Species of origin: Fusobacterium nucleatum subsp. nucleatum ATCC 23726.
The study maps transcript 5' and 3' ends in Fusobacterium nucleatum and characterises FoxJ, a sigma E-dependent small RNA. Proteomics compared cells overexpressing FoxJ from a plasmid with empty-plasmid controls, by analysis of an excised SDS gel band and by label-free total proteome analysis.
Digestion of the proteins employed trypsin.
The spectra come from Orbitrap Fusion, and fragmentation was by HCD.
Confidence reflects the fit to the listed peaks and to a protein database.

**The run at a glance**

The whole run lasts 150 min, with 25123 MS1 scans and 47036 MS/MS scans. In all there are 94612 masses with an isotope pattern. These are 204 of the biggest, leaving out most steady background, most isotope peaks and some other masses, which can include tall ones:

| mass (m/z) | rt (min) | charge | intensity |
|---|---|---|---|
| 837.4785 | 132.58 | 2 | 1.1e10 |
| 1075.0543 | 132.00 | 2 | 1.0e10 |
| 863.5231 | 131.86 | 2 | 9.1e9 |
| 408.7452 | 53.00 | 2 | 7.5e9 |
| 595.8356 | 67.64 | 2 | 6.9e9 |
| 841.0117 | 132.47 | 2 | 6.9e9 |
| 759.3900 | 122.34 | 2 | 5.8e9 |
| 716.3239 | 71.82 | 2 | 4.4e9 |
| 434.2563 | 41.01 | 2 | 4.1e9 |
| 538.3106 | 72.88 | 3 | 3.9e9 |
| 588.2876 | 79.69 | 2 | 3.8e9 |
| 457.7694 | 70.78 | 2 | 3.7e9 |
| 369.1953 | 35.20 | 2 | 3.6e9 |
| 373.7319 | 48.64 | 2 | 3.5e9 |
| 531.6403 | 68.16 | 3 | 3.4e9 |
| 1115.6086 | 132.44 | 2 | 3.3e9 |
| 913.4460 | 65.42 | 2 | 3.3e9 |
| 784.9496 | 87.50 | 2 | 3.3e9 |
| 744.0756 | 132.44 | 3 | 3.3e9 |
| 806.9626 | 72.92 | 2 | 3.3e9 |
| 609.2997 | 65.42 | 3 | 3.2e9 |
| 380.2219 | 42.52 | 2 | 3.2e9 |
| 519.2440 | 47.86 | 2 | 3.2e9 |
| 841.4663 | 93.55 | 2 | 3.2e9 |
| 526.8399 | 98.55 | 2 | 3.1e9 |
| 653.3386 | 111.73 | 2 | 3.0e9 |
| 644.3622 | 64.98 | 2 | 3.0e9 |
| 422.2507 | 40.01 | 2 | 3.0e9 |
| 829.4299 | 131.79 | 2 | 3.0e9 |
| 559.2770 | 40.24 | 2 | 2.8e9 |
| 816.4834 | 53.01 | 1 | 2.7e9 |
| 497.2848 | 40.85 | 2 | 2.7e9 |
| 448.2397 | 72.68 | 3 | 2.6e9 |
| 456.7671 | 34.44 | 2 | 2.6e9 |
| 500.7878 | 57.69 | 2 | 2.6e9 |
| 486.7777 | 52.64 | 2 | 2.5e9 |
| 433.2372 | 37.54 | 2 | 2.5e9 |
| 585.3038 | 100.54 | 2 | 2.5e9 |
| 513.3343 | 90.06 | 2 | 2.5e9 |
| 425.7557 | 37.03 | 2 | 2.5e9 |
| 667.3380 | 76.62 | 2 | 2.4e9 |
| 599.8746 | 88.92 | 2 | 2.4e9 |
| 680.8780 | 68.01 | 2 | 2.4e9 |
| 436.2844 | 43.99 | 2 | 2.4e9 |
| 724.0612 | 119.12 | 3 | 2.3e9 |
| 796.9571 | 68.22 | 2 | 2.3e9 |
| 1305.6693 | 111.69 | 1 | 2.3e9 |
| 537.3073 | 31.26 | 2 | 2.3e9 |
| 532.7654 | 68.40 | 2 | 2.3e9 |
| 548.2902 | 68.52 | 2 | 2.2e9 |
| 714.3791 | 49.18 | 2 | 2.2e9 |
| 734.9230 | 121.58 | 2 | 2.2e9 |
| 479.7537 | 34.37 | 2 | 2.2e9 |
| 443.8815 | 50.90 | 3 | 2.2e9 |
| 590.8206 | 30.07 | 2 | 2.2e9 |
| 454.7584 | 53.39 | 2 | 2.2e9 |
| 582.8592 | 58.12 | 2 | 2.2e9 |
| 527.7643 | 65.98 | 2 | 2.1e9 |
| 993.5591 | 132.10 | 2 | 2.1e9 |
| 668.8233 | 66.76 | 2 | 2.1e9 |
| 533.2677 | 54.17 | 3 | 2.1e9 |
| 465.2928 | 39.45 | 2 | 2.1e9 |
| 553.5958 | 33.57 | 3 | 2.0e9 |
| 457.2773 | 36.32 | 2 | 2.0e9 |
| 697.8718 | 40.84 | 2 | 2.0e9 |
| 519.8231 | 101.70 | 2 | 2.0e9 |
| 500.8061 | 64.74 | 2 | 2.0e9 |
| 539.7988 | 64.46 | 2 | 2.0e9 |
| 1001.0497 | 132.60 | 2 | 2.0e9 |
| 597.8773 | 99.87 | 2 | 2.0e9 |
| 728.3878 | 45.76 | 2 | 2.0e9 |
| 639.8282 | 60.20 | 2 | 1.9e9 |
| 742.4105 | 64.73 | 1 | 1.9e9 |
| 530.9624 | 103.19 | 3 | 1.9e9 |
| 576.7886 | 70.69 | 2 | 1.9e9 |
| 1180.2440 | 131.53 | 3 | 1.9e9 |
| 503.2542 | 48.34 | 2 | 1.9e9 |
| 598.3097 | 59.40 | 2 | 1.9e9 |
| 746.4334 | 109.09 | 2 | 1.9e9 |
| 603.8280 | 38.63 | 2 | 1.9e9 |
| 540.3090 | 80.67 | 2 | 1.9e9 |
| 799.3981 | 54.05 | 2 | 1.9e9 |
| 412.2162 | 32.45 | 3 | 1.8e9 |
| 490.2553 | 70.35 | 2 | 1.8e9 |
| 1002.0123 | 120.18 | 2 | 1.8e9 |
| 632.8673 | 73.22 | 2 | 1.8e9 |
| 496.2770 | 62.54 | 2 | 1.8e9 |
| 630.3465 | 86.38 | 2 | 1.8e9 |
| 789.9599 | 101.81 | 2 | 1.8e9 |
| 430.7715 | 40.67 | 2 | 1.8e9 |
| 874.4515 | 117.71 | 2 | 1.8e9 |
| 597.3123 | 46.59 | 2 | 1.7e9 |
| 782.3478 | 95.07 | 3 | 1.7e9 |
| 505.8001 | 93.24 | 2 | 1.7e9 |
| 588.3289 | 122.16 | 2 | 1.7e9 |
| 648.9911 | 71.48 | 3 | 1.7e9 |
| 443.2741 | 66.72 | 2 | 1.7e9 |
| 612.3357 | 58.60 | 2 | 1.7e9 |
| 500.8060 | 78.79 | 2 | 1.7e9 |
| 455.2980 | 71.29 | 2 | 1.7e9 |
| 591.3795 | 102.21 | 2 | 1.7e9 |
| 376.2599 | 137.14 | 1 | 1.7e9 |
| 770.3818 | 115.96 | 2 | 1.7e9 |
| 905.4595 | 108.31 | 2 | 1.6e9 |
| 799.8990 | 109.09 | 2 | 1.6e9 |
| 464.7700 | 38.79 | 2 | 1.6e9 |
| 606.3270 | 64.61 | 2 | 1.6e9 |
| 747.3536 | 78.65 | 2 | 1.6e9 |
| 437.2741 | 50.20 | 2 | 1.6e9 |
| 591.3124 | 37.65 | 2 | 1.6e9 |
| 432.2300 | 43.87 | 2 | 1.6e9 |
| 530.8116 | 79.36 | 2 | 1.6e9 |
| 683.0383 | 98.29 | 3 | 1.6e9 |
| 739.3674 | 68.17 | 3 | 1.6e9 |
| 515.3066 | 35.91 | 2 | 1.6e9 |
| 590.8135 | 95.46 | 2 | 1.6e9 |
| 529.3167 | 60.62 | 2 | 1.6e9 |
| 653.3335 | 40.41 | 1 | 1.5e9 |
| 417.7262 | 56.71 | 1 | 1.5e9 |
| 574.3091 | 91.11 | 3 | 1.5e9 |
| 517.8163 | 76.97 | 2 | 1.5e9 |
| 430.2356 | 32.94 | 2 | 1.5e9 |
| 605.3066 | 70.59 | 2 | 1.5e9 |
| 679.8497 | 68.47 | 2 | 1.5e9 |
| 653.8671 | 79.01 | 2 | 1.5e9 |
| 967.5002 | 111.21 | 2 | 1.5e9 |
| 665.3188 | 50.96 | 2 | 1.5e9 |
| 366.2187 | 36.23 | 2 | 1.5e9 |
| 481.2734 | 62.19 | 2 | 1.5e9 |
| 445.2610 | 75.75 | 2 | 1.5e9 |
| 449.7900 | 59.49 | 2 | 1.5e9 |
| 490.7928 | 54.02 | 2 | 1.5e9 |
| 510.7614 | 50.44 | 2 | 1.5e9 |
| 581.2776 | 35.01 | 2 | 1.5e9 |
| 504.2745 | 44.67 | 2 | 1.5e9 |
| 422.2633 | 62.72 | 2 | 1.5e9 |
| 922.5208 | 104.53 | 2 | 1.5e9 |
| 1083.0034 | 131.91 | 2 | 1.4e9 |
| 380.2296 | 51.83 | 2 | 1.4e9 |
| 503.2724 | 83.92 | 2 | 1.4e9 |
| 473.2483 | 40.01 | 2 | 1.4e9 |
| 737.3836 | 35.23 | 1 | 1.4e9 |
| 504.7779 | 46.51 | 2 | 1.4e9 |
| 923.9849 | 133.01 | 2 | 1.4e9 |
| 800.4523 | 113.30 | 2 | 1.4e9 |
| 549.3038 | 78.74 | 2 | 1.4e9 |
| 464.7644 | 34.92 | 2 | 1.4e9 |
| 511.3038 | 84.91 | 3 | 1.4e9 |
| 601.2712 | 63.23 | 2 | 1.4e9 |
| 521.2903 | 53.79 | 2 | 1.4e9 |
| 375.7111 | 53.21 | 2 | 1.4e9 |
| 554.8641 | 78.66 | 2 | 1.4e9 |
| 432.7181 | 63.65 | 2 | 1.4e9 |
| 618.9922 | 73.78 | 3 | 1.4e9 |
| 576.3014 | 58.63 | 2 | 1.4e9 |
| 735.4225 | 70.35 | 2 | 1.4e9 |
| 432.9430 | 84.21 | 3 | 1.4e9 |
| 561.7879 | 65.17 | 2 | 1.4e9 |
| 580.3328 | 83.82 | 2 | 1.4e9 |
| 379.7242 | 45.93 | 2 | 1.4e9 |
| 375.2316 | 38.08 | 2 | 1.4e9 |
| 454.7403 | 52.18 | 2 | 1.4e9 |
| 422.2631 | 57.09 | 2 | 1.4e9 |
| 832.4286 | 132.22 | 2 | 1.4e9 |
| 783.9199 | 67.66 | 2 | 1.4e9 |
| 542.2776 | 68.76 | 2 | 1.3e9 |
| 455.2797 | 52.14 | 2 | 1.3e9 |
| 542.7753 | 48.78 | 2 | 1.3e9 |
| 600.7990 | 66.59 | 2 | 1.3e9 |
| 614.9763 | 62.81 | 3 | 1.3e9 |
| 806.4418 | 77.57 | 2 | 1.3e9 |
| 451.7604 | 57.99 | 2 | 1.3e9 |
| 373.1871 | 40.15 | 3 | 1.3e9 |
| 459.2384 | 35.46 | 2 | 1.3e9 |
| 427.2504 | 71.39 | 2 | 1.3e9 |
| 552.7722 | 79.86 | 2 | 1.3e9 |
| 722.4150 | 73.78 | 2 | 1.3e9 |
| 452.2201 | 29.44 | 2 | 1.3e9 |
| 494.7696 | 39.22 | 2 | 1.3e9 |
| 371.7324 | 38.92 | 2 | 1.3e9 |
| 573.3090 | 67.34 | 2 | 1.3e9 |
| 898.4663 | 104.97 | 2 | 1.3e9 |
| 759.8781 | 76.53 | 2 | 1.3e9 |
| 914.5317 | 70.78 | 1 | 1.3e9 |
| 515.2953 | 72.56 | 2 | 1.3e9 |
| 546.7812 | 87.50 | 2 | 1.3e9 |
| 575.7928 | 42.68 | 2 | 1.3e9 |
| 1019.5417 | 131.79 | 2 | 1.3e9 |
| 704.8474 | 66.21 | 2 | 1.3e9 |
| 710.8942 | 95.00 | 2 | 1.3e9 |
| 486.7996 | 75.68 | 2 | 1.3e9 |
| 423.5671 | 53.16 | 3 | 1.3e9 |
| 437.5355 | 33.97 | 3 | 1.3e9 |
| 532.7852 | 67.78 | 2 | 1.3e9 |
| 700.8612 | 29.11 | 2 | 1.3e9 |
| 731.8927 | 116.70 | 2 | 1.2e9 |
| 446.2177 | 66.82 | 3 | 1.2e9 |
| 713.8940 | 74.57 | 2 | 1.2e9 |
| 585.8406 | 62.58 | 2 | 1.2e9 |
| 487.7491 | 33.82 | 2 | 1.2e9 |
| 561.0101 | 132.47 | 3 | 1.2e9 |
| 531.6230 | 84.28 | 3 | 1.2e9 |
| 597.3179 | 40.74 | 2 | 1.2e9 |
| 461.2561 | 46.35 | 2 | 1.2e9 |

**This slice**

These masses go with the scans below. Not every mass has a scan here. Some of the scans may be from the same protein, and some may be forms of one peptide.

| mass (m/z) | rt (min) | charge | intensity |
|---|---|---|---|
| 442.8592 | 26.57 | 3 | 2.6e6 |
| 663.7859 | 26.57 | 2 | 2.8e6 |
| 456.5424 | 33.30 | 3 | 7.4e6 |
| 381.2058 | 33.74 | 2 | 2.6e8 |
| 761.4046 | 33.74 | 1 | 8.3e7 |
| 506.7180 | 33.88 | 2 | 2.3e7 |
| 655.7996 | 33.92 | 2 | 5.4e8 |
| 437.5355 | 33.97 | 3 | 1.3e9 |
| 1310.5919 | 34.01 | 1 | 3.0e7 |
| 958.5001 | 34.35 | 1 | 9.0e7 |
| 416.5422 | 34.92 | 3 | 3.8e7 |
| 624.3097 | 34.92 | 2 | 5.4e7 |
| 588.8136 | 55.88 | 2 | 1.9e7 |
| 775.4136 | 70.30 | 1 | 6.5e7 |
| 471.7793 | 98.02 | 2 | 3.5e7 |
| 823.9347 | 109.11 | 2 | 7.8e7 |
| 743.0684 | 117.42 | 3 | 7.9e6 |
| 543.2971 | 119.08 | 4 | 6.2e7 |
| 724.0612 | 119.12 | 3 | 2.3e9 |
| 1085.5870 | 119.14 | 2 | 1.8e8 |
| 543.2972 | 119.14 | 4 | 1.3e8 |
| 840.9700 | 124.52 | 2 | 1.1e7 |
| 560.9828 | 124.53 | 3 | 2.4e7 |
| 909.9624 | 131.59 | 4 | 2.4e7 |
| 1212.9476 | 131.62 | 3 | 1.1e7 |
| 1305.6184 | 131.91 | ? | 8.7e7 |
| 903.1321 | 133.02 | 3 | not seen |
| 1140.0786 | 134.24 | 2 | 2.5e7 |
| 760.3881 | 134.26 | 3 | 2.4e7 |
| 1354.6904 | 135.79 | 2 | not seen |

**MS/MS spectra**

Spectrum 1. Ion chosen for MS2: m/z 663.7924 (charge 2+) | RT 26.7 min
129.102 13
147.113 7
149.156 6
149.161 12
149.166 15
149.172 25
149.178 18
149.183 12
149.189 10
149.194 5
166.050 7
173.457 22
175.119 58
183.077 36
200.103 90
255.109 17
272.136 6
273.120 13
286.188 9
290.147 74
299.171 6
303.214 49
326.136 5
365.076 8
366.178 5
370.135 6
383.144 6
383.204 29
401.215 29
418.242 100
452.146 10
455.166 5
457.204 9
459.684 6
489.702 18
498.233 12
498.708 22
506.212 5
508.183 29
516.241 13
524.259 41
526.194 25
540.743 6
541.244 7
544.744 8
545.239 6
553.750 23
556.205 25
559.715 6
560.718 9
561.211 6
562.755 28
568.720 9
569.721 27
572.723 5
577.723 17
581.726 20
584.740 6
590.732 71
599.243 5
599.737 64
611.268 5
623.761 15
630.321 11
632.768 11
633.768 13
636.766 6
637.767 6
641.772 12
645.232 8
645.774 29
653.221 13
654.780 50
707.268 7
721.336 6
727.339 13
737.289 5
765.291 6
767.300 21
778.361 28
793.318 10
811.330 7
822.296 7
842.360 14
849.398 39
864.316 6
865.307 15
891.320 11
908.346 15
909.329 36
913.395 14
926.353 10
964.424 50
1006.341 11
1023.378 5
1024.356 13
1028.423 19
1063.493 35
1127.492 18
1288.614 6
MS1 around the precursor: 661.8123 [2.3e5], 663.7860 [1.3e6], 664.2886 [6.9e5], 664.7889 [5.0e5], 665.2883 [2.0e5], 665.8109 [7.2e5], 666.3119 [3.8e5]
Fragment ions: 175.119 y1 +R; 290.147 y2 +D; 524.259 y4 +PH; 842.360 y7 +GNM[+15.9949]; 913.395 y8 +A; 457.204 y8++; 1028.423 y9 +D; 1127.492 y10 +V; 200.103 b2 +AQ; 299.171 b3 +V; 272.136 y2-H2O; 273.120 y2-NH3; 721.336 y6-CH4SO; 778.361 y7-CH4SO; 849.398 y8-CH4SO; 964.424 y9-CH4SO; 1063.493 y10-CH4SO; 183.077 b2-NH3
First choice: AQVDAGNM[+15.9949]PHDR
Certainty: high, 90%

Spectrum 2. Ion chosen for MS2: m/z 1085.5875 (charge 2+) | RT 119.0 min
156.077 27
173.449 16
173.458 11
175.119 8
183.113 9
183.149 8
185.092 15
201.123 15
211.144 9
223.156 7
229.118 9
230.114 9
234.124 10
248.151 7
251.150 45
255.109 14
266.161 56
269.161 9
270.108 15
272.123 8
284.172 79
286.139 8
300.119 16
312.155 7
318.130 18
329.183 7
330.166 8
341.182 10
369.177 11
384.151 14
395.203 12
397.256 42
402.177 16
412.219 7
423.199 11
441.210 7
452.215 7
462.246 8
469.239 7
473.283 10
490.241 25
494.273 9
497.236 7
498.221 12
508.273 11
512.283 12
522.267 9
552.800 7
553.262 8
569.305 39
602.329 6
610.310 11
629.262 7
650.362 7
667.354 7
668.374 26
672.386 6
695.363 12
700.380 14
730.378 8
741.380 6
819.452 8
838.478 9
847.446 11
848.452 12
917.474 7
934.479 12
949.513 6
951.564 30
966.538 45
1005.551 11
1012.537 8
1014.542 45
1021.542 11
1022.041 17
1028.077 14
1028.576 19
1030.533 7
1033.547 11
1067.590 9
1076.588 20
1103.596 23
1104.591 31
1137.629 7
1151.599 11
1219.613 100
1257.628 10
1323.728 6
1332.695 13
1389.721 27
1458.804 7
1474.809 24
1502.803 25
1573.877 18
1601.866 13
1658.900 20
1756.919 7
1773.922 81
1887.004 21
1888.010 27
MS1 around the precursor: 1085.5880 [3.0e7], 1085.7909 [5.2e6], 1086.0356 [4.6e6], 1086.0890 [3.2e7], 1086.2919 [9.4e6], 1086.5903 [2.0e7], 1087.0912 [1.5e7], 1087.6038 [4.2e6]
Fragment ions: 284.172 y2 +HK; 397.256 y3 +L; 512.283 y4 +D; 569.305 y5 +G; 668.374 y6 +V; 838.478 y8 +GI; 951.564 y9 +L; 1137.629 y11 +AD; 1323.728 y13 +SV; 1028.077 y19++; 490.241 b4; 700.380 b6 +PI; 847.446 b7 +F; 934.479 b8 +S; 1033.547 b9 +V; 1104.591 b10 +A; 552.800 b10++; 1219.613 b11 +D; 610.310 b11++; 1332.695 b12 +L; 1389.721 b13 +G; 695.363 b13++; 1502.803 b14 +I; 1601.866 b15 +V; 1658.900 b16 +G; 1773.922 b17 +D; 1887.004 b18 +L; 1012.537 b19++ +H; 266.161 y2-H2O; 494.273 y4-H2O; 650.362 y6-H2O; 255.109 b2-NH3; 402.177 b3-NH3; 462.246 a4; 672.386 a6; 819.452 a7; 1005.551 a9; 1474.809 a14; 1573.877 a15; 1076.588 prec-H2O++; 183.149 PI-CO internal; 201.123 DL-CO internal; 211.144 PI internal; 223.156 LH-CO internal; 229.118 DL internal; 251.150 LH internal; 272.123 VGD internal; 286.139 VAD internal; 423.199 GDLH internal; 848.452 b7 M+1; 1028.576 y19++ M+1; 1888.010 b18 M+1
First choice: DRFAPIFSVADLGIVGDLHK
Certainty: very high, 99%

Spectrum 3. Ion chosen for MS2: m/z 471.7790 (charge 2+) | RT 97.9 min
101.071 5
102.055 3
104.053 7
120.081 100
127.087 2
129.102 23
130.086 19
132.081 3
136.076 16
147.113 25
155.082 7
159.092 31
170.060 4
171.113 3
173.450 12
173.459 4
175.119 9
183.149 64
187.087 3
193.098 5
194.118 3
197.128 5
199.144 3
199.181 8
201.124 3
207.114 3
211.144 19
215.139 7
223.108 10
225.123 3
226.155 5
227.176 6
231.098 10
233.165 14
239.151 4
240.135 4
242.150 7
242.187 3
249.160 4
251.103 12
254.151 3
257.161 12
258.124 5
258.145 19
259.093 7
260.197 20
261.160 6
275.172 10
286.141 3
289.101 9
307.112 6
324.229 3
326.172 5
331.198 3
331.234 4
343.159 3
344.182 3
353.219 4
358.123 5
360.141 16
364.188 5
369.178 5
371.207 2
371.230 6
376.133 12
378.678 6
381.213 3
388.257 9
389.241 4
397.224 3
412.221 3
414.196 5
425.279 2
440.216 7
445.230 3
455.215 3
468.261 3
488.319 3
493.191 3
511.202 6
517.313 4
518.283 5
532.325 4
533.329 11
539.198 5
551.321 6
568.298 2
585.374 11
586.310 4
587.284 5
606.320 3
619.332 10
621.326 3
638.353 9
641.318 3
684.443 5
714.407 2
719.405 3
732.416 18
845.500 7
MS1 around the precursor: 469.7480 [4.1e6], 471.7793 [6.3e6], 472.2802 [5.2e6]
Fragment ions: 147.113 y1 +K; 260.197 y2 +I; 389.241 y3 +E; 518.283 y4 +E; 619.332 y5 +T; 732.416 y6 +L; 845.500 y7 +I; 211.144 b2 +PI; 324.229 b3 +L; 425.279 b4 +T; 129.102 y1-H2O; 130.086 y1-NH3; 242.187 y2-H2O; 371.230 y3-H2O; 714.407 y6-H2O; 183.149 a2; 326.172 LTE-H2O internal; 344.182 LTE internal; 360.141 TEE internal; 102.055 immonium E
First choice: PILTEEIK
Certainty: very high, 99%

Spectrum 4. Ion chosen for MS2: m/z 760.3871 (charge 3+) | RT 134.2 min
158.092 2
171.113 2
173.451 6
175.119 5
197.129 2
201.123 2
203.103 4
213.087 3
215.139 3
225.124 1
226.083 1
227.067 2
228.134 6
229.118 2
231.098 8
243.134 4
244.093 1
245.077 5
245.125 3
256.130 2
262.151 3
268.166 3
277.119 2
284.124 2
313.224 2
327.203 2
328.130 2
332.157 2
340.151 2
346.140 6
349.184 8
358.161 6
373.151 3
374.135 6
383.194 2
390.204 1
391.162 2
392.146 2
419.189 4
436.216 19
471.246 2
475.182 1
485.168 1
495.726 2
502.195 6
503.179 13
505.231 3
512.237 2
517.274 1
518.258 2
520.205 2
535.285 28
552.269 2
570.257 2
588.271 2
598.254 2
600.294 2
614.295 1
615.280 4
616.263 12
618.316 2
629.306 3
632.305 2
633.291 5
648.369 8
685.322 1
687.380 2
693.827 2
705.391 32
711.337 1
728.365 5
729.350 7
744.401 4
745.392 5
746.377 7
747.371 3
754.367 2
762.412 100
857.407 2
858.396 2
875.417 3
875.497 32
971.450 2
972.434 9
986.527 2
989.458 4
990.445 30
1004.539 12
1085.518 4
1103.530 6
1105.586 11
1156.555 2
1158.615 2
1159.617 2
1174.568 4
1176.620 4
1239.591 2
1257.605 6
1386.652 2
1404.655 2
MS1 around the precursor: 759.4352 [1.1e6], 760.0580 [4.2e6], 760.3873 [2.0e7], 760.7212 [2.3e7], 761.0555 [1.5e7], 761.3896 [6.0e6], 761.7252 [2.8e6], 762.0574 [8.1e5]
Fragment ions: 175.119 y1 +R; 262.151 y2 +S; 349.184 y3 +S; 436.216 y4 +S; 535.285 y5 +V; 648.369 y6 +I; 705.391 y7 +G; 762.412 y8 +G; 875.497 y9 +I; 1004.539 y10 +E; 1105.586 y11 +T; 1176.620 y12 +A; 244.093 b2 +QN[+0.9840]; 391.162 b3 +F; 520.205 b4 +E; 633.291 b5 +L; 746.377 b6 +L; 875.417 b7 +E; 990.445 b8 +D; 1103.530 b9 +L; 1174.568 b10 +A; 1404.655 b12 +TE; 158.092 y1-NH3; 245.125 y2-NH3; 332.157 y3-NH3; 419.189 y4-NH3; 517.274 y5-H2O; 518.258 y5-NH3; 687.380 y7-H2O; 744.401 y8-H2O; 745.392 y8-NH3; 986.527 y10-H2O; 1158.615 y12-H2O; 226.083 b2-H2O; 227.067 b2-NH3; 373.151 b3-H2O; 374.135 b3-NH3; 502.195 b4-H2O; 503.179 b4-NH3; 615.280 b5-H2O; 616.263 b5-NH3; 728.365 b6-H2O; 729.350 b6-NH3; 857.407 b7-H2O; 858.396 b7-NH3; 972.434 b8-H2O; 1085.518 b9-H2O; 1156.555 b10-H2O; 1257.605 b11-H2O; 1386.652 b12-H2O; 171.113 IG internal; 201.123 DL-CO internal; 203.103 TE-CO internal; 213.087 TE-H2O internal; 215.139 EL-CO internal; 225.124 EL-H2O internal; 228.134 IGG internal; 229.118 DL internal; 231.098 TE internal; 243.134 EL internal; 245.077 ED internal; 277.119 FE internal; 327.203 GGIV internal; 340.151 LED-H2O internal; 358.161 LED internal; 390.204 FEL internal; 392.146 N[+0.9840]FE internal; 471.246 LLED internal; 505.231 N[+0.9840]FEL internal; 1159.617 y12-H2O M+1
First choice: QN[+0.9840]FELLEDLATEIGGIVSSSR
Certainty: very high, 99%

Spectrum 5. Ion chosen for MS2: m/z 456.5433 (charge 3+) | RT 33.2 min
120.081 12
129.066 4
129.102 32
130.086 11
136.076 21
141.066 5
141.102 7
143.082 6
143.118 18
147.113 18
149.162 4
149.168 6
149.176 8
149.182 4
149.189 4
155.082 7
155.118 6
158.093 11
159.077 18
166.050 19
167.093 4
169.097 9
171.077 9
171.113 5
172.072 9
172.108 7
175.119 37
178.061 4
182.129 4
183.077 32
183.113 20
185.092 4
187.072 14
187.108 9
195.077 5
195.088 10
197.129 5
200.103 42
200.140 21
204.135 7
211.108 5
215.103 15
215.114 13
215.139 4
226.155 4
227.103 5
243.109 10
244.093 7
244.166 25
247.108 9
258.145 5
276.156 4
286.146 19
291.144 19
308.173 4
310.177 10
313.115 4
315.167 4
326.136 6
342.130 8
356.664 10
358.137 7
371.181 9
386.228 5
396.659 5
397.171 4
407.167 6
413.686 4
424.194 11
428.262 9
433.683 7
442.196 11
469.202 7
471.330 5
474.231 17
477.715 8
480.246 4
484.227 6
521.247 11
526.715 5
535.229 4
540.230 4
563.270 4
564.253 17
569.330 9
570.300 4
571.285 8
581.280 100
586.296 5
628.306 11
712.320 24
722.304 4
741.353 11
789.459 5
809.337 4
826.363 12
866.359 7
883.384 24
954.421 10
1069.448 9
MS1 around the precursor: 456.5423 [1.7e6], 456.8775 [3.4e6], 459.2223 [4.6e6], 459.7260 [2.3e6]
Relative to scan 1, the neutral mass is about 41.04 Da heavier. The peaks in common include that scan's b2 and y1. Moved by the same mass, divided by the ion's charge: that scan's y7 to 883.384, y8 to 954.421, y8++ to 477.715, y9 to 1069.448.
Fragment ions: 175.119 y1 +R; 484.227 y3 +H[+57.0215]D; 581.280 y4 +P; 291.144 y4++; 712.320 y5 +M; 356.664 y5++; 826.363 y6 +N; 413.686 y6++; 883.384 y7 +G; 442.196 y7++; 954.421 y8 +A; 477.715 y8++; 1069.448 y9 +D; 535.229 y9++; 200.103 b2 +AQ; 158.093 y1-NH3; 563.270 y4-H2O; 564.253 y4-NH3; 809.337 y6-NH3; 866.359 y7-NH3; 433.683 y7-NH3++; 469.202 y8-NH3++; 526.715 y9-NH3++; 183.077 b2-NH3; 397.171 b4-NH3; 172.108 a2; 243.109 AGN internal; 244.093 DAG internal; 358.137 DAGN internal; 407.167 PH[+57.0215]D internal
First choice: AQVDAGNMPH[+57.0215]DR
Certainty: moderate, 75%

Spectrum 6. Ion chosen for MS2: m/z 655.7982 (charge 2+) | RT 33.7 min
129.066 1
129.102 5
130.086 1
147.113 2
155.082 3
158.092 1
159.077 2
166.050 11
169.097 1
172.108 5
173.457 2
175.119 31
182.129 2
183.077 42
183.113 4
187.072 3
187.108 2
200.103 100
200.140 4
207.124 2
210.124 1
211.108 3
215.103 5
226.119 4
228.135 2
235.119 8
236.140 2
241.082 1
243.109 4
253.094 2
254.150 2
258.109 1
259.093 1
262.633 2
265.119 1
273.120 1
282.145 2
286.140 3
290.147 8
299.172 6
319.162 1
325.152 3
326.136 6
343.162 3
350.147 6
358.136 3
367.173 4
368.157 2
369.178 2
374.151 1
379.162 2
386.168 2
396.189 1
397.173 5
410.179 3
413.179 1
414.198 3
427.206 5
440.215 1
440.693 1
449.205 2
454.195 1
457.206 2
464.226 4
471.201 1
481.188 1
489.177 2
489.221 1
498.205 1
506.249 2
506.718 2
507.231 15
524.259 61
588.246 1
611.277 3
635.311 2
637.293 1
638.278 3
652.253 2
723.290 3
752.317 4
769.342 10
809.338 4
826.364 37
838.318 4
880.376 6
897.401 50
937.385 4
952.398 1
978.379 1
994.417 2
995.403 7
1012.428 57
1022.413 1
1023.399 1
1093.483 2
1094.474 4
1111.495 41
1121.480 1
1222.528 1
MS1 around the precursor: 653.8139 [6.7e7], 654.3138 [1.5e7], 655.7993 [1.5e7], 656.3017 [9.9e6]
Compared with scan 1, the neutral mass is about 15.99 Da lighter. Recurring here: that scan's b2, b3, y1, y2 and y4. Moved by the same mass, divided by the ion's charge: scan 1's y7 to 826.364, y8 to 897.401, y8++ to 449.205, y9 to 1012.428, y10 to 1111.495.
Fragment ions: 175.119 y1 +R; 290.147 y2 +D; 427.206 y3 +H; 524.259 y4 +P; 769.342 y6 +NM; 826.364 y7 +G; 897.401 y8 +A; 449.205 y8++; 1012.428 y9 +D; 506.718 y9++; 1111.495 y10 +V; 200.103 b2 +AQ; 299.172 b3 +V; 414.198 b4 +D; 158.092 y1-NH3; 273.120 y2-NH3; 410.179 y3-NH3; 506.249 y4-H2O; 507.231 y4-NH3; 637.293 y5-H2O; 752.317 y6-NH3; 809.338 y7-NH3; 880.376 y8-NH3; 440.693 y8-NH3++; 994.417 y9-H2O; 995.403 y9-NH3; 498.205 y9-NH3++; 1093.483 y10-H2O; 1094.474 y10-NH3; 1222.528 y11-NH3; 611.277 y11-H2O++; 183.077 b2-NH3; 282.145 b3-NH3; 396.189 b4-H2O; 397.173 b4-NH3; 172.108 a2; 129.066 AG internal; 159.077 DA-CO internal; 187.072 DA internal; 187.108 VD-CO internal; 200.140 QV-CO internal; 207.124 PH-CO internal; 215.103 VD internal; 228.135 QV internal; 235.119 PH internal; 243.109 AGN internal; 253.094 HD internal; 286.140 VDA internal; 343.162 QVD internal; 350.147 PHD internal; 358.136 DAGN internal; 374.151 AGNM internal; 481.188 MPHD internal
First choice: AQVDAGNMPHDR
Certainty: very high, 99%

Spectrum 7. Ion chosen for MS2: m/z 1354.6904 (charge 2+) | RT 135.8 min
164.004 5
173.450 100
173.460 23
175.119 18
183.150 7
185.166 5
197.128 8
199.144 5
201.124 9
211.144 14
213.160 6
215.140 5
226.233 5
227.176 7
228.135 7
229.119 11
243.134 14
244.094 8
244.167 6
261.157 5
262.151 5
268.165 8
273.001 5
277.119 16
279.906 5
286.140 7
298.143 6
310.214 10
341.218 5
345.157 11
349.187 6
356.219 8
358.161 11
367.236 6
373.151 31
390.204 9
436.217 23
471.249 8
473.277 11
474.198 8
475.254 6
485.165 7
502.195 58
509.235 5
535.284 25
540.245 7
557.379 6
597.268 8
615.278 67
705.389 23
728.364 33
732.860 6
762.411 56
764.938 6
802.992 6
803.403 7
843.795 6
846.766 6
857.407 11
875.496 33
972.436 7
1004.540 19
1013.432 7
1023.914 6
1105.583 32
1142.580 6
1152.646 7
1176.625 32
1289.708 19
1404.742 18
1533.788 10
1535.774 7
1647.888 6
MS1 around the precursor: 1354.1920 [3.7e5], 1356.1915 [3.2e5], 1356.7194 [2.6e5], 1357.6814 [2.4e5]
Fragment ions: 175.119 y1 +R; 262.151 y2 +S; 349.187 y3 +S; 436.217 y4 +S; 535.284 y5 +V; 705.389 y7 +GI; 762.411 y8 +G; 875.496 y9 +I; 1004.540 y10 +E; 1105.583 y11 +T; 1176.625 y12 +A; 1289.708 y13 +L; 1404.742 y14 +D; 1533.788 y15 +E; 228.135 IGG internal; 341.218 IGGI internal; 356.219 ELL internal; 358.161 LED internal; 390.204 FEL internal; 471.249 LLED internal
First choice: GVGSKQN[+0.9840]FELLEDLATEIGGIVSSSR picked at isotope +1
Certainty: low, 60%
Other candidates: GVGSKQ[+0.9840]NFELLEDLATEIGGIVSSSR picked at isotope +1, very low, 20%; GVGSKQNFELLEDLATEIGGIVSSSR picked at isotope +2, very low, 5%
Deamidation and a 13C precursor both add about 1 Da.

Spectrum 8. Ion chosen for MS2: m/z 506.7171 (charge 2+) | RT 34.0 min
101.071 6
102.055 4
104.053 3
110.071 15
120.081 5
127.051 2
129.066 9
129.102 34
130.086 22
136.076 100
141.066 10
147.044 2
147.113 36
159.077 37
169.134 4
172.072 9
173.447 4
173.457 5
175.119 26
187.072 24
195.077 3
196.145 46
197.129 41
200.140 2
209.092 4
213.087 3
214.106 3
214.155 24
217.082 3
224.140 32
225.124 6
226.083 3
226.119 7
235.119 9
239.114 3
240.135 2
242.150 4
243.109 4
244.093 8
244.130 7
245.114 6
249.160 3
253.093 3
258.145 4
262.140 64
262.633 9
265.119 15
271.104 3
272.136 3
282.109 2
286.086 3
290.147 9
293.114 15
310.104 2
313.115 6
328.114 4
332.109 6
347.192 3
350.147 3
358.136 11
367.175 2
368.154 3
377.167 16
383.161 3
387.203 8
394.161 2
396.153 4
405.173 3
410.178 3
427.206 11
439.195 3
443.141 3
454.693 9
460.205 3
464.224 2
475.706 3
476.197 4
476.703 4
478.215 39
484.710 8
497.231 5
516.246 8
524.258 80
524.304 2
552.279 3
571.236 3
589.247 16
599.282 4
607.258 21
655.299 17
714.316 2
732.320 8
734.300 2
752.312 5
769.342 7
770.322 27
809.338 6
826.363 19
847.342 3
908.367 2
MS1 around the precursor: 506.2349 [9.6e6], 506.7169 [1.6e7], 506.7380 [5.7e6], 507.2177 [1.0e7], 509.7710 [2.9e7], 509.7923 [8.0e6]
Compared with scan 6, the neutral mass is about 298.16 Da lighter. Recurring here: scan 6's y1, y2, y3, y4, y6 and y7.
Fragment ions: 175.119 y1 +R; 290.147 y2 +D; 427.206 y3 +H; 524.258 y4 +P; 262.633 y4++; 655.299 y5 +M; 769.342 y6 +N; 826.363 y7 +G; 187.072 b2 +DA; 244.093 b3 +G; 358.136 b4 +N; 272.136 y2-H2O; 410.178 y3-NH3; 752.312 y6-NH3; 809.338 y7-NH3; 405.173 y7-NH3++; 226.083 b3-H2O; 159.077 a2; 243.109 AGN internal; 350.147 PHD internal; 104.053 immonium M; 110.071 immonium H
First choice: DAGNMPHDR
Certainty: very high, 99%

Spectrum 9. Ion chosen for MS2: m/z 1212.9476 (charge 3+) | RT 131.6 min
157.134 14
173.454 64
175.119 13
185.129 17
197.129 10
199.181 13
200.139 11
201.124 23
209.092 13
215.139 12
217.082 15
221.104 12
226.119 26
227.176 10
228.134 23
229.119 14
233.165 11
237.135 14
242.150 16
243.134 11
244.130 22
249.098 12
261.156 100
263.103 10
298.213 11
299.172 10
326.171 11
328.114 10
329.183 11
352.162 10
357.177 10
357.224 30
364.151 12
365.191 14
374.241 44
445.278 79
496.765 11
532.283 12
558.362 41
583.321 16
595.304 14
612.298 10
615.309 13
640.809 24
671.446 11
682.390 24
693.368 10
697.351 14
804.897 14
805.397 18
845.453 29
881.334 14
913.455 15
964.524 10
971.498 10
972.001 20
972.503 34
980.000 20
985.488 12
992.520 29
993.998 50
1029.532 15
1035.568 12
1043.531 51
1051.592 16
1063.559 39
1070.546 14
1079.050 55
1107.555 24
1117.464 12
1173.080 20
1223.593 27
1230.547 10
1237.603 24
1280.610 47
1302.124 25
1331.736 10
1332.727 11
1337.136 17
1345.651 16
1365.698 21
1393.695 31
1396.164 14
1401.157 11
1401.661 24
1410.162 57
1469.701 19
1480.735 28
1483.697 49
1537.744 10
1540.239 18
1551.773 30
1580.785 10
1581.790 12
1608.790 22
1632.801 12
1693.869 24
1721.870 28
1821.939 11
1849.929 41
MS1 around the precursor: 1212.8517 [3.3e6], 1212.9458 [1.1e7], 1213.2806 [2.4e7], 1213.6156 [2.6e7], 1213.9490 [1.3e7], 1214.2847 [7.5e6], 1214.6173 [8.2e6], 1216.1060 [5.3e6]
Fragment ions: 261.156 y2 +NK; 374.241 y3 +I; 445.278 y4 +A; 558.362 y5 +I; 671.446 y6 +I; 1551.773 y14; 201.124 b2 +TV; 357.224 b3 +R; 583.321 b5 +PE; 682.390 b6 +V; 845.453 b7 +Y; 992.520 b8 +F; 496.765 b8++; 1063.559 b9 +A; 532.283 b9++; 1223.593 b10 +C[+57.0215]; 612.298 b10++; 1280.610 b11 +G; 640.809 b11++; 1393.695 b12 +I; 697.351 b12++; 1480.735 b13 +S; 1537.744 b14 +G; 1608.790 b15 +A; 804.897 b15++; 1721.870 b16 +I; 1849.929 b17 +Q; 993.998 b18++ +H; 1043.531 b19++ +V; 1079.050 b20++ +A; 1107.555 b21++ +G; 1173.080 b22++ +M; 1237.603 b23++ +E; 1302.124 b24++ +E; 1345.651 b25++ +S; 1410.162 b26++ +E; 1483.697 b27++ +F; 1540.239 b28++ +I; 244.130 y2-NH3; 1469.701 y27-NH3++; 985.488 b18-NH3++; 1070.546 b20-NH3++; 1337.136 b25-NH3++; 1401.157 b26-H2O++; 1401.661 b26-NH3++; 964.524 a8; 1035.568 a9; 1365.698 a12; 1580.785 a15; 1693.869 a16; 1821.939 a17; 157.134 AI-CO internal; 185.129 AI internal; 199.181 II-CO internal; 200.139 IN-CO internal; 217.082 ES internal; 227.176 II internal; 228.134 IN internal; 229.119 EV internal; 237.135 HV internal; 242.150 IQ internal; 298.213 IIA internal; 299.172 AIN internal; 326.171 PEV internal; 329.183 ISGA internal; 364.151 SEF internal; 365.191 QHV internal; 805.397 b15++ M+1; 1581.790 a15 M+1
First choice: TVRPEVYFAC[+57.0215]GISGAIQHVAGMEESEFIIAINK
Certainty: very high, 99%

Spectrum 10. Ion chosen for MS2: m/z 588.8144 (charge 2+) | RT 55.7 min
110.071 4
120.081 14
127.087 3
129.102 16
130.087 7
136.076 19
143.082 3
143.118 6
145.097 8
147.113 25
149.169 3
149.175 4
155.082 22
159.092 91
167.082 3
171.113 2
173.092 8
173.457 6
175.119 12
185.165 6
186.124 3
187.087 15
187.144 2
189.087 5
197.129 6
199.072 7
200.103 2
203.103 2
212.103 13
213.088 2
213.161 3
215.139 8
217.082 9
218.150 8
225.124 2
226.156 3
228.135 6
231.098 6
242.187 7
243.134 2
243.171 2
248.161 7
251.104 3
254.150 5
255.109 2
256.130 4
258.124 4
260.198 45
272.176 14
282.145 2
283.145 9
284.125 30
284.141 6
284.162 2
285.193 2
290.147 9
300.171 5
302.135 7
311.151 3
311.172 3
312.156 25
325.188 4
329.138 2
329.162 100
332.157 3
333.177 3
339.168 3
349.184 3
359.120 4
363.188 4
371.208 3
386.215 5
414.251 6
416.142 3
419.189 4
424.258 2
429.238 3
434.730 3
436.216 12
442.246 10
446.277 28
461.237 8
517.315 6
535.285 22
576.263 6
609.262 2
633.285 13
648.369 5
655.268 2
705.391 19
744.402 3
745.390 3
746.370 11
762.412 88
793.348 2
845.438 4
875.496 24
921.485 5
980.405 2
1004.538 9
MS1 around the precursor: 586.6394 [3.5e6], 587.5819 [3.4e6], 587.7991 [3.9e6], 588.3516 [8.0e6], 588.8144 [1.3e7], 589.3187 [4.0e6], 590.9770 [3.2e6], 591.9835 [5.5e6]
Against scan 4, the neutral mass is about 1102.53 Da lighter. The peaks in common include that scan's y3, y4, y5, y6, y7, y8, y9 and y10. Moved by the same mass: scan 4's b12 to 302.135 (b3 here).
Fragment ions: 175.119 y1 +R; 349.184 y3 +SS; 436.216 y4 +S; 535.285 y5 +V; 648.369 y6 +I; 705.391 y7 +G; 762.412 y8 +G; 875.496 y9 +I; 1004.538 y10 +E; 173.092 b2 +AT; 302.135 b3 +E; 332.157 y3-NH3; 419.189 y4-NH3; 744.402 y8-H2O; 745.390 y8-NH3; 155.082 b2-H2O; 284.125 b3-H2O; 145.097 a2; 228.135 IGG internal
First choice: ATEIGGIVSSSR
Certainty: very high, 99%

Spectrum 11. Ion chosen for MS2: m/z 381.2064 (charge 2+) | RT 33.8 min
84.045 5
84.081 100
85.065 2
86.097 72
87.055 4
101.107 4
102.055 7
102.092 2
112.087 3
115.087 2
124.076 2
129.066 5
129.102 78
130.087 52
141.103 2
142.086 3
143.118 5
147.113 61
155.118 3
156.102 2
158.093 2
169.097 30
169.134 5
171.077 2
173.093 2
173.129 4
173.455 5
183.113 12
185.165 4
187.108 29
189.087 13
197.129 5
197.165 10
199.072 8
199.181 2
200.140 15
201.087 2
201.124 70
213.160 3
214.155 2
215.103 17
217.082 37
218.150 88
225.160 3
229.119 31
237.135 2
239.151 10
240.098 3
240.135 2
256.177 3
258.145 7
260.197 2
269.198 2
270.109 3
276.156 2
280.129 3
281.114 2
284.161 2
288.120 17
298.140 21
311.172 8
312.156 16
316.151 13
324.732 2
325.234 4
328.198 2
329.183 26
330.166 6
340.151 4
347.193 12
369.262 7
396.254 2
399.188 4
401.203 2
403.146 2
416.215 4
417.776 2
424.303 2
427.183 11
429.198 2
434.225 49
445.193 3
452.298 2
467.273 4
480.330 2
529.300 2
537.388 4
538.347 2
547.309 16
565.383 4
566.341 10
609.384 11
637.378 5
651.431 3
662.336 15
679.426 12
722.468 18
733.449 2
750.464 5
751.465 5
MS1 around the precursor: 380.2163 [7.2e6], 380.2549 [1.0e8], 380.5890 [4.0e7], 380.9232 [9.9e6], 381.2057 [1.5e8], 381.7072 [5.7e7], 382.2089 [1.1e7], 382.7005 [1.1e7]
Fragment ions: 147.113 y1 +K; 218.150 y2 +A; 347.193 y3 +E; 434.225 y4 +S; 547.309 y5 +I; 662.336 y6 +D; 215.103 b2 +VD; 129.102 y1-H2O; 130.087 y1-NH3; 200.140 y2-H2O; 201.124 y2-NH3; 329.183 y3-H2O; 330.166 y3-NH3; 416.215 y4-H2O; 529.300 y5-H2O; 187.108 a2; 173.093 EA-CO internal; 189.087 SE-CO internal; 199.072 SE-H2O internal; 201.087 EA internal; 217.082 SE internal; 229.119 DI internal; 270.109 SEA-H2O internal; 288.120 SEA internal; 298.140 DIS-H2O internal; 316.151 DIS internal; 401.203 ISEA internal; 445.193 DISE internal; 84.045 immonium E-H2O; 84.081 immonium K-NH3; 86.097 immonium L/I; 101.107 immonium K; 102.055 immonium E
First choice: VDISEAK
Certainty: very high, 99%

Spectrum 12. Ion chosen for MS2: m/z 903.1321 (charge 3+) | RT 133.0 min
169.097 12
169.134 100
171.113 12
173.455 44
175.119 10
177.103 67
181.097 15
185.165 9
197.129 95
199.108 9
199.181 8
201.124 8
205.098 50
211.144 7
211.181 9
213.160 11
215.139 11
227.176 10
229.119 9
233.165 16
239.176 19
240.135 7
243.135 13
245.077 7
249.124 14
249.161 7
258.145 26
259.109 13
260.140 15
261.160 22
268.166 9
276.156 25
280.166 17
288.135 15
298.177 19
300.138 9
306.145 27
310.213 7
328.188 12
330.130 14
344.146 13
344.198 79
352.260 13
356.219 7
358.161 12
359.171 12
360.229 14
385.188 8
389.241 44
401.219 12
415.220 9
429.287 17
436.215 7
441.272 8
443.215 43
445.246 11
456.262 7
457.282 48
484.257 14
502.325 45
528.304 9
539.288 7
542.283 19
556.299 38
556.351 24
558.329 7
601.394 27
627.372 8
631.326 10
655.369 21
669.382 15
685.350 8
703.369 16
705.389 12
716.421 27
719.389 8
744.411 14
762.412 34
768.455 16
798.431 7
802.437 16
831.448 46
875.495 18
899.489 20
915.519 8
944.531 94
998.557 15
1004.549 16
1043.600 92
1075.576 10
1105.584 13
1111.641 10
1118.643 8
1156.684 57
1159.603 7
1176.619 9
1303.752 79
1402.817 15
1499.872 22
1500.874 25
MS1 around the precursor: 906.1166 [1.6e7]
Relative to scan 4, the neutral mass is about 428.24 Da heavier. Recurring here: scan 4's y1, y4, y7, y8, y9, y11 and y12.
Fragment ions: 175.119 y1 +R; 436.215 y4 +SSS; 705.389 y7 +GIV; 762.412 y8 +G; 875.495 y9 +I; 1105.584 y11 +TE; 1176.619 y12 +A; 1159.603 y12-NH3; 539.288 b6-H2O
First choice: GVGSKQN[+0.9840]FELLEDLATEIGGIVSSSR
Certainty: moderate, 65%
Other candidates: GVGSKQNFELLEDLATEIGGIVSSSR picked at isotope +1, very low, 10%; GVGSKQ[+0.9840]NFELLEDLATEIGGIVSSSR, very low, 10%
Deamidation and a 13C precursor both add about 1 Da.

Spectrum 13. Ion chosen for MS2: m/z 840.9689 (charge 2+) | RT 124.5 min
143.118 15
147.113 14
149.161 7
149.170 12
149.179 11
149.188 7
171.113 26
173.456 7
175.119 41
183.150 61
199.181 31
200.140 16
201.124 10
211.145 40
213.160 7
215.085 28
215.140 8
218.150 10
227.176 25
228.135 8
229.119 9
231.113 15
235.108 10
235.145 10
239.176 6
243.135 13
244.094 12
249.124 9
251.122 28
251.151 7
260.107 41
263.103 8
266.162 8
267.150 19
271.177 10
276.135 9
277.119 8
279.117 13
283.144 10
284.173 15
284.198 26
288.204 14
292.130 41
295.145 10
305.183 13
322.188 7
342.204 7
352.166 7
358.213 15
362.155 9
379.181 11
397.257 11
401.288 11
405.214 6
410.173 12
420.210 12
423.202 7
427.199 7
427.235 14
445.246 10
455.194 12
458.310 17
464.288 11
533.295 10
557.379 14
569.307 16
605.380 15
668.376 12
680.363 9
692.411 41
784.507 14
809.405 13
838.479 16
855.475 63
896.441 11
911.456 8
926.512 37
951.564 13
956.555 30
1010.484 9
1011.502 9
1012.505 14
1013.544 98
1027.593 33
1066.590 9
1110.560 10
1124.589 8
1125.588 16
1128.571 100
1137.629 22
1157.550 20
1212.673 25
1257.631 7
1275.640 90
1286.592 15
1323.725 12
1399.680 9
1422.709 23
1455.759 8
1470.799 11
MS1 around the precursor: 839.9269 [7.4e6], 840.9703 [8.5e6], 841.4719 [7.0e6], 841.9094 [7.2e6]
Relative to scan 2, the neutral mass is about 489.24 Da lighter. Recurring here: that scan's y2, y3, y5, y6, y8, y9, y11 and y13. Moved by the same mass: scan 2's b6 to 211.145 (b2 here), b7 to 358.213 (b3 here), b8 to 445.246 (b4 here).
Fragment ions: 147.113 y1 +K; 284.173 y2 +H; 397.257 y3 +L; 569.307 y5 +GD; 668.376 y6 +V; 838.479 y8 +GI; 951.564 y9 +L; 1066.590 y10 +D; 1137.629 y11 +A; 1323.725 y13 +SV; 1470.799 y14 +F; 211.145 b2 +PI; 358.213 b3 +F; 445.246 b4 +S; 266.162 y2-H2O; 427.235 b4-H2O; 183.150 a2
First choice: PIFSVADLGIVGDLHK
Certainty: very high, 99%

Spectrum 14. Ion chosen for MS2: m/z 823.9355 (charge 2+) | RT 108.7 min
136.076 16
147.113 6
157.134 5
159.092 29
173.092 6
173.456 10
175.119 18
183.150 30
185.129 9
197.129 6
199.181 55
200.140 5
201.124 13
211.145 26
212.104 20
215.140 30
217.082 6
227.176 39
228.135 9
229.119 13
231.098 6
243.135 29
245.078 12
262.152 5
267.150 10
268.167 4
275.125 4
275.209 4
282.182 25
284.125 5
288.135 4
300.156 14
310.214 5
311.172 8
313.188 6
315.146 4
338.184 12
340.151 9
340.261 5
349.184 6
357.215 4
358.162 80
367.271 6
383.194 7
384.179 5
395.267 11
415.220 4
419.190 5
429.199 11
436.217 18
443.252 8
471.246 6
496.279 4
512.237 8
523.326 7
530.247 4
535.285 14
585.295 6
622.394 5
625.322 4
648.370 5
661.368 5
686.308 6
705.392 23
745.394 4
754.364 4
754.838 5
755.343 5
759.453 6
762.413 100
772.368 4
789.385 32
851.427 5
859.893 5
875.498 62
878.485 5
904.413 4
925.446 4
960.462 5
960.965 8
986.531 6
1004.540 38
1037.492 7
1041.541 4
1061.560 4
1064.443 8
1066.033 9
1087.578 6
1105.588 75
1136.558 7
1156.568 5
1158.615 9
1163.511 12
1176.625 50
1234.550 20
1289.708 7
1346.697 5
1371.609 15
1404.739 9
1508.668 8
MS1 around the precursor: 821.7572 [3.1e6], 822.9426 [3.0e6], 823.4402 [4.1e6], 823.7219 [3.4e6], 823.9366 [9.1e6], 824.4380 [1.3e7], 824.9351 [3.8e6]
Compared with scan 10, the neutral mass is about 470.24 Da heavier. Recurring here: scan 10's y3, y4, y5, y6, y7, y8, y9 and y10. Shifted by that mass: that scan's b3 to 772.368 (b7 here).
Fragment ions: 175.119 y1 +R; 262.152 y2 +S; 349.184 y3 +S; 436.217 y4 +S; 535.285 y5 +V; 648.370 y6 +I; 705.392 y7 +G; 762.413 y8 +G; 875.498 y9 +I; 1004.540 y10 +E; 1105.588 y11 +T; 1176.625 y12 +A; 1289.708 y13 +L; 1404.739 y14 +D; 243.135 b2 +LE; 358.162 b3 +D; 471.246 b4 +L; 772.368 b7 +ATE; 419.190 y4-NH3; 986.531 y10-H2O; 1087.578 y11-H2O; 1158.615 y12-H2O; 340.151 b3-H2O; 625.322 b6-H2O; 754.364 b7-H2O; 215.140 a2; 443.252 a4; 157.134 LA-CO internal; 173.092 AT internal; 185.129 LA internal; 201.124 DL-CO internal; 217.082 ED-CO internal; 228.135 IGG internal; 229.119 DL internal; 231.098 TE internal; 245.078 ED internal; 300.156 DLA internal; 357.215 GIVS internal; 415.220 LATE internal; 429.199 EDLA internal
First choice: LEDLATEIGGIVSSSR
Certainty: very high, 99%

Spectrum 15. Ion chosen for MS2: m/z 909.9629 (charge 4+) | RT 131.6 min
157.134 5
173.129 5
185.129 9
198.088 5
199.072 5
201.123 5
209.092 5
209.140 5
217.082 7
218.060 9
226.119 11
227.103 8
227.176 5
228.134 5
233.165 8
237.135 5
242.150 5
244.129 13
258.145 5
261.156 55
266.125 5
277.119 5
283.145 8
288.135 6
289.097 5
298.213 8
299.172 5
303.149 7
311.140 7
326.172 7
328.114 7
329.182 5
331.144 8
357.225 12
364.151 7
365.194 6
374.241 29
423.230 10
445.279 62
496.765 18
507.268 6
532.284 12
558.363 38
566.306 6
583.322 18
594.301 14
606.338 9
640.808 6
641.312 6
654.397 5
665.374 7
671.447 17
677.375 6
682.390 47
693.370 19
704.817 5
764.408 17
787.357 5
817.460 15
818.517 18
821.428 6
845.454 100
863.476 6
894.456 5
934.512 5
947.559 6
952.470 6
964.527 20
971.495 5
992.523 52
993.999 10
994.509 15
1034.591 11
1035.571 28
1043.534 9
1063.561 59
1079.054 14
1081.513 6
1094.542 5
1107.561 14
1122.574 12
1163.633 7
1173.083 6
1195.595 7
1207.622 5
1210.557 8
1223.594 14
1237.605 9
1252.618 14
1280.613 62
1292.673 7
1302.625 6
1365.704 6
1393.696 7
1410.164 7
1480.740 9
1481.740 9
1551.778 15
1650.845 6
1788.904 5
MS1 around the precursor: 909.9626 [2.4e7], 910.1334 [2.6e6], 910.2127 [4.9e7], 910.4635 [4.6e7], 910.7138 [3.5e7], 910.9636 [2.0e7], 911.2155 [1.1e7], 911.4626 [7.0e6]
Same neutral mass as scan 9, in a different charge state and at about the same time. Shared peaks include that scan's b23++, b26++, y2, y3, y4, y5, y6 and y14.
Fragment ions: 261.156 y2 +NK; 374.241 y3 +I; 445.279 y4 +A; 558.363 y5 +I; 671.447 y6 +I; 818.517 y7 +F; 947.559 y8 +E; 1034.591 y9 +S; 1163.633 y10 +E; 1292.673 y11 +E; 1551.778 y14 +AGM; 1650.845 y15 +V; 894.456 y16++ +H; 1122.574 y21++; 1207.622 y23++ +GI; 201.123 b2 +TV; 357.225 b3 +R; 583.322 b5 +PE; 682.390 b6 +V; 845.454 b7 +Y; 423.230 b7++; 992.523 b8 +F; 496.765 b8++; 1063.561 b9 +A; 532.284 b9++; 1223.594 b10 +C[+57.0215]; 1280.613 b11 +G; 640.808 b11++; 1393.696 b12 +I; 1480.740 b13 +S; 993.999 b18++; 1043.534 b19++ +V; 1079.054 b20++ +A; 1107.561 b21++ +G; 1173.083 b22++ +M; 1237.605 b23++ +E; 1410.164 b26++ +ESE; 244.129 y2-NH3; 173.129 a2; 654.397 a6; 817.460 a7; 964.527 a8; 1035.571 a9; 1195.595 a10; 1252.618 a11; 1365.704 a12; 157.134 AI-CO internal; 185.129 AI internal; 199.072 ES-H2O internal; 209.092 PE-H2O internal; 209.140 HV-CO internal; 217.082 ES internal; 218.060 C[+57.0215]G internal; 227.103 PE internal; 227.176 II internal; 228.134 IN internal; 237.135 HV internal; 242.150 IQ internal; 258.145 GIS internal; 266.125 QH internal; 277.119 EF internal; 283.145 YF-CO internal; 289.097 AC[+57.0215]G internal; 298.213 IIA internal; 299.172 AIN internal; 311.140 YF internal; 326.172 PEV internal; 329.182 ISGA internal; 331.144 C[+57.0215]GI internal; 364.151 SEF internal; 365.194 QHV internal; 641.312 b11++ M+1; 994.509 b18++ M+1; 1481.740 b13 M+1
First choice: TVRPEVYFAC[+57.0215]GISGAIQHVAGMEESEFIIAINK
Certainty: very high, 99%

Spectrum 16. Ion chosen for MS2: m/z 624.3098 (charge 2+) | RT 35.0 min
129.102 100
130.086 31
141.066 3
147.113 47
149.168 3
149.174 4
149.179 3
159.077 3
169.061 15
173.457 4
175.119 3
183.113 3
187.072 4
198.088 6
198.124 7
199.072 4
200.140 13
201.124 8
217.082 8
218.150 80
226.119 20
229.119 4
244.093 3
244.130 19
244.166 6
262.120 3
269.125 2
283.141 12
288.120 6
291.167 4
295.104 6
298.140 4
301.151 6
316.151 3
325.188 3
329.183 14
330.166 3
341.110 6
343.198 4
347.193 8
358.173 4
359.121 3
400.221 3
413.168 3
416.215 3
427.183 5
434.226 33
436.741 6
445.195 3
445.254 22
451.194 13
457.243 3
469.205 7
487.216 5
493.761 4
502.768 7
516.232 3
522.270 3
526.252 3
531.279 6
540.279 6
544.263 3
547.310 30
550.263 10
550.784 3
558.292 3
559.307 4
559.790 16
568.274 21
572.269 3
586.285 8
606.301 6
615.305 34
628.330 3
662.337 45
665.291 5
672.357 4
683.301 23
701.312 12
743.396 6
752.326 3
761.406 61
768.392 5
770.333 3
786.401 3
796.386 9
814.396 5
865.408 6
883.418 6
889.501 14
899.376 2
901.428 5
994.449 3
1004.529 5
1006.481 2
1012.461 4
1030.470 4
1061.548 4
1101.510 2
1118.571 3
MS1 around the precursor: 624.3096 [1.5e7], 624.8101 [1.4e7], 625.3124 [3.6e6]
Compared with scan 11, the neutral mass is about 486.21 Da heavier. Shared peaks include that scan's y1, y2, y3, y4, y5 and y6. Shifted by that mass: that scan's b2 to 701.312 (b7 here).
Fragment ions: 147.113 y1 +K; 218.150 y2 +A; 347.193 y3 +E; 434.226 y4 +S; 547.310 y5 +I; 662.337 y6 +D; 761.406 y7 +V; 889.501 y8 +K; 445.254 y8++; 1004.529 y9 +N[+0.9840]; 502.768 y9++; 1061.548 y10 +G; 531.279 y10++; 1118.571 y11 +G; 559.790 y11++; 187.072 b2 +EG; 244.093 b3 +G; 359.121 b4 +N[+0.9840]; 487.216 b5 +K; 586.285 b6 +V; 701.312 b7 +D; 814.396 b8 +I; 901.428 b9 +S; 1030.470 b10 +E; 1101.510 b11 +A; 129.102 y1-H2O; 130.086 y1-NH3; 200.140 y2-H2O; 201.124 y2-NH3; 329.183 y3-H2O; 330.166 y3-NH3; 416.215 y4-H2O; 743.396 y7-H2O; 436.741 y8-NH3++; 493.761 y9-H2O++; 522.270 y10-H2O++; 550.784 y11-H2O++; 169.061 b2-H2O; 341.110 b4-H2O; 469.205 b5-H2O; 568.274 b6-H2O; 683.301 b7-H2O; 796.386 b8-H2O; 883.418 b9-H2O; 1012.461 b10-H2O; 159.077 a2; 558.292 a6; 786.401 a8; 615.305 prec-H2O++; 199.072 SE-H2O internal; 217.082 SE internal; 229.119 DI internal; 244.130 N[+0.9840]K internal; 288.120 SEA internal; 298.140 DIS-H2O internal; 301.151 GN[+0.9840]K internal; 316.151 DIS internal; 343.198 N[+0.9840]KV internal; 358.173 GGN[+0.9840]K internal; 400.221 GN[+0.9840]KV internal; 445.195 DISE internal
First choice: EGGN[+0.9840]KVDISEAK
Certainty: very high, 99%

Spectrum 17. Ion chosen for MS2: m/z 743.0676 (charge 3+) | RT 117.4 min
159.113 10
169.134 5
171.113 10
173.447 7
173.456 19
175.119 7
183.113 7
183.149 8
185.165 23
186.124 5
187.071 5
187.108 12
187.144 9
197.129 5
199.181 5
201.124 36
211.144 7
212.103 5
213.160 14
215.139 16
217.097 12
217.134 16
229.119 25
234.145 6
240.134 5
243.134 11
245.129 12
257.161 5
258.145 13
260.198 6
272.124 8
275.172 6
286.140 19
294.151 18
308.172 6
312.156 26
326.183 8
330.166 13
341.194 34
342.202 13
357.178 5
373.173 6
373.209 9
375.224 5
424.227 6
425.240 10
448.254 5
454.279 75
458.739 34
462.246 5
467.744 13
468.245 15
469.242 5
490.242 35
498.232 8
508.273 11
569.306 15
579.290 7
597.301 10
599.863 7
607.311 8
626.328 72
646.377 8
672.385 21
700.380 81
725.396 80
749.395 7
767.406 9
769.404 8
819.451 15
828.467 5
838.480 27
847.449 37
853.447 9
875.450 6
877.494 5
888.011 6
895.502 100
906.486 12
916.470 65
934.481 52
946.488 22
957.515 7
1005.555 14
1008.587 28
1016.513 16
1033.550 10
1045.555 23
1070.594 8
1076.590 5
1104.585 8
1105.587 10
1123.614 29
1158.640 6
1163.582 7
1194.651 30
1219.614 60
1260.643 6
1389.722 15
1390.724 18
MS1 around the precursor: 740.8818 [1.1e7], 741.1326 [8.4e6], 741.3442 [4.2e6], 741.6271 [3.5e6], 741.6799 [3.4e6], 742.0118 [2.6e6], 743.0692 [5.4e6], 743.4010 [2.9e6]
Fragment ions: 341.194 y2 +H[+57.0215]K; 454.279 y3 +L; 569.306 y4 +D; 626.328 y5 +G; 725.396 y6 +V; 838.480 y7 +I; 895.502 y8 +G; 448.254 y8++; 1008.587 y9 +L; 1123.614 y10 +D; 1194.651 y11 +A; 490.242 b4; 294.151 b5++ +P; 700.380 b6 +I; 847.449 b7 +F; 424.227 b7++; 934.481 b8 +S; 467.744 b8++; 1033.550 b9 +V; 1104.585 b10 +A; 1219.614 b11 +D; 1389.722 b13 +LG; 877.494 y8-H2O; 916.470 b8-H2O; 458.739 b8-H2O++; 508.273 b9-H2O++; 462.246 a4; 672.385 a6; 819.451 a7; 906.486 a8; 1005.555 a9; 1076.590 a10; 159.113 SV-CO internal; 171.113 VA internal; 183.149 PI-CO internal; 185.165 IV-CO internal; 187.071 AD internal; 187.108 SV internal; 201.124 DL-CO internal; 211.144 PI internal; 213.160 IV internal; 229.119 DL internal; 240.134 SVA-H2O internal; 258.145 SVA internal; 272.124 VGD internal; 286.140 VAD internal; 308.172 LH[+57.0215] internal; 357.178 ADLG internal; 373.173 SVAD internal; 468.245 b8++ M+1; 1105.587 b10 M+1; 1390.724 b13 M+1
First choice: DRFAPIFSVADLGIVGDLH[+57.0215]K
Certainty: low, 50%
Other candidates: DRFAPIFSVADLGIVGDLHK[+57.0215], very low, 25%
Localization is not certain.

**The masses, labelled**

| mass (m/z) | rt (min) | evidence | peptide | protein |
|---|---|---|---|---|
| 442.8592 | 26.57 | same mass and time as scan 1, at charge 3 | AQVDAGNM[+15.9949]PHDR | etfA |
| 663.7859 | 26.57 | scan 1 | AQVDAGNM[+15.9949]PHDR | etfA |
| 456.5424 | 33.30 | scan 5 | AQVDAGNMPH[+57.0215]DR (uncertain) | etfA, if the peptide is right |
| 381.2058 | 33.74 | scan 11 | VDISEAK | etfA |
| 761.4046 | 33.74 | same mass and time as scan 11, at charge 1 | VDISEAK | etfA |
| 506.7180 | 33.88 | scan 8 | DAGNMPHDR | etfA |
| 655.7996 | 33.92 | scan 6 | AQVDAGNMPHDR | etfA |
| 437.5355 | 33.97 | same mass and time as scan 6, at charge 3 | AQVDAGNMPHDR | etfA |
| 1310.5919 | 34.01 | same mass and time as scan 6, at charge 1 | AQVDAGNMPHDR | etfA |
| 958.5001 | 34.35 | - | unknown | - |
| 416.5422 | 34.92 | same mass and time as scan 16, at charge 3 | EGGN[+0.9840]KVDISEAK | etfA |
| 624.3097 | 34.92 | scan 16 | EGGN[+0.9840]KVDISEAK | etfA |
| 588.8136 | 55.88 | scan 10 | ATEIGGIVSSSR | etfA |
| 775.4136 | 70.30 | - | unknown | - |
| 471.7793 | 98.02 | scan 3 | PILTEEIK | etfA |
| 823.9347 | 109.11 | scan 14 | LEDLATEIGGIVSSSR | etfA |
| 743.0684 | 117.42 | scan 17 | DRFAPIFSVADLGIVGDLH[+57.0215]K (only a guess) | etfA, if the peptide is right |
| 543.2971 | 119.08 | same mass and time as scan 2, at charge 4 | DRFAPIFSVADLGIVGDLHK | etfA |
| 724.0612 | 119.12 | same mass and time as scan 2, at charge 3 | DRFAPIFSVADLGIVGDLHK | etfA |
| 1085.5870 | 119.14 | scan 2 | DRFAPIFSVADLGIVGDLHK | etfA |
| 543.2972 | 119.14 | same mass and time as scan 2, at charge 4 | DRFAPIFSVADLGIVGDLHK | etfA |
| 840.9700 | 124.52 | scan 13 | PIFSVADLGIVGDLHK | etfA |
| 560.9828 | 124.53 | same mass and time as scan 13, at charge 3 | PIFSVADLGIVGDLHK | etfA |
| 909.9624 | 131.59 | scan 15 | TVRPEVYFAC[+57.0215]GISGAIQHVAGMEESEFIIAINK | etfA |
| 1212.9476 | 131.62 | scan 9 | TVRPEVYFAC[+57.0215]GISGAIQHVAGMEESEFIIAINK | etfA |
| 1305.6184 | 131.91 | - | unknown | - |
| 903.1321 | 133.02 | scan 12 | GVGSKQN[+0.9840]FELLEDLATEIGGIVSSSR (uncertain) | etfA |
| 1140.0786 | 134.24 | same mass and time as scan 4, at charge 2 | QN[+0.9840]FELLEDLATEIGGIVSSSR | etfA |
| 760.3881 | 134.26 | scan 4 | QN[+0.9840]FELLEDLATEIGGIVSSSR | etfA |
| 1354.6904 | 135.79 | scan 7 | GVGSKQN[+0.9840]FELLEDLATEIGGIVSSSR picked at isotope +1 (uncertain) | etfA |

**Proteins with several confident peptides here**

- Scans 1, 2, 3, 4, 6, 7, 8, 9, 10, 11, 12, 13, 14, 15 and 16: 12 peptides of Electron transfer flavoprotein FAD-binding domain protein (etfA, D5RDU7). These scans cover residues 259-270, 278-315, 323-375 and 378-385 of its 391 residues. Scans 5 and 17 may belong here too.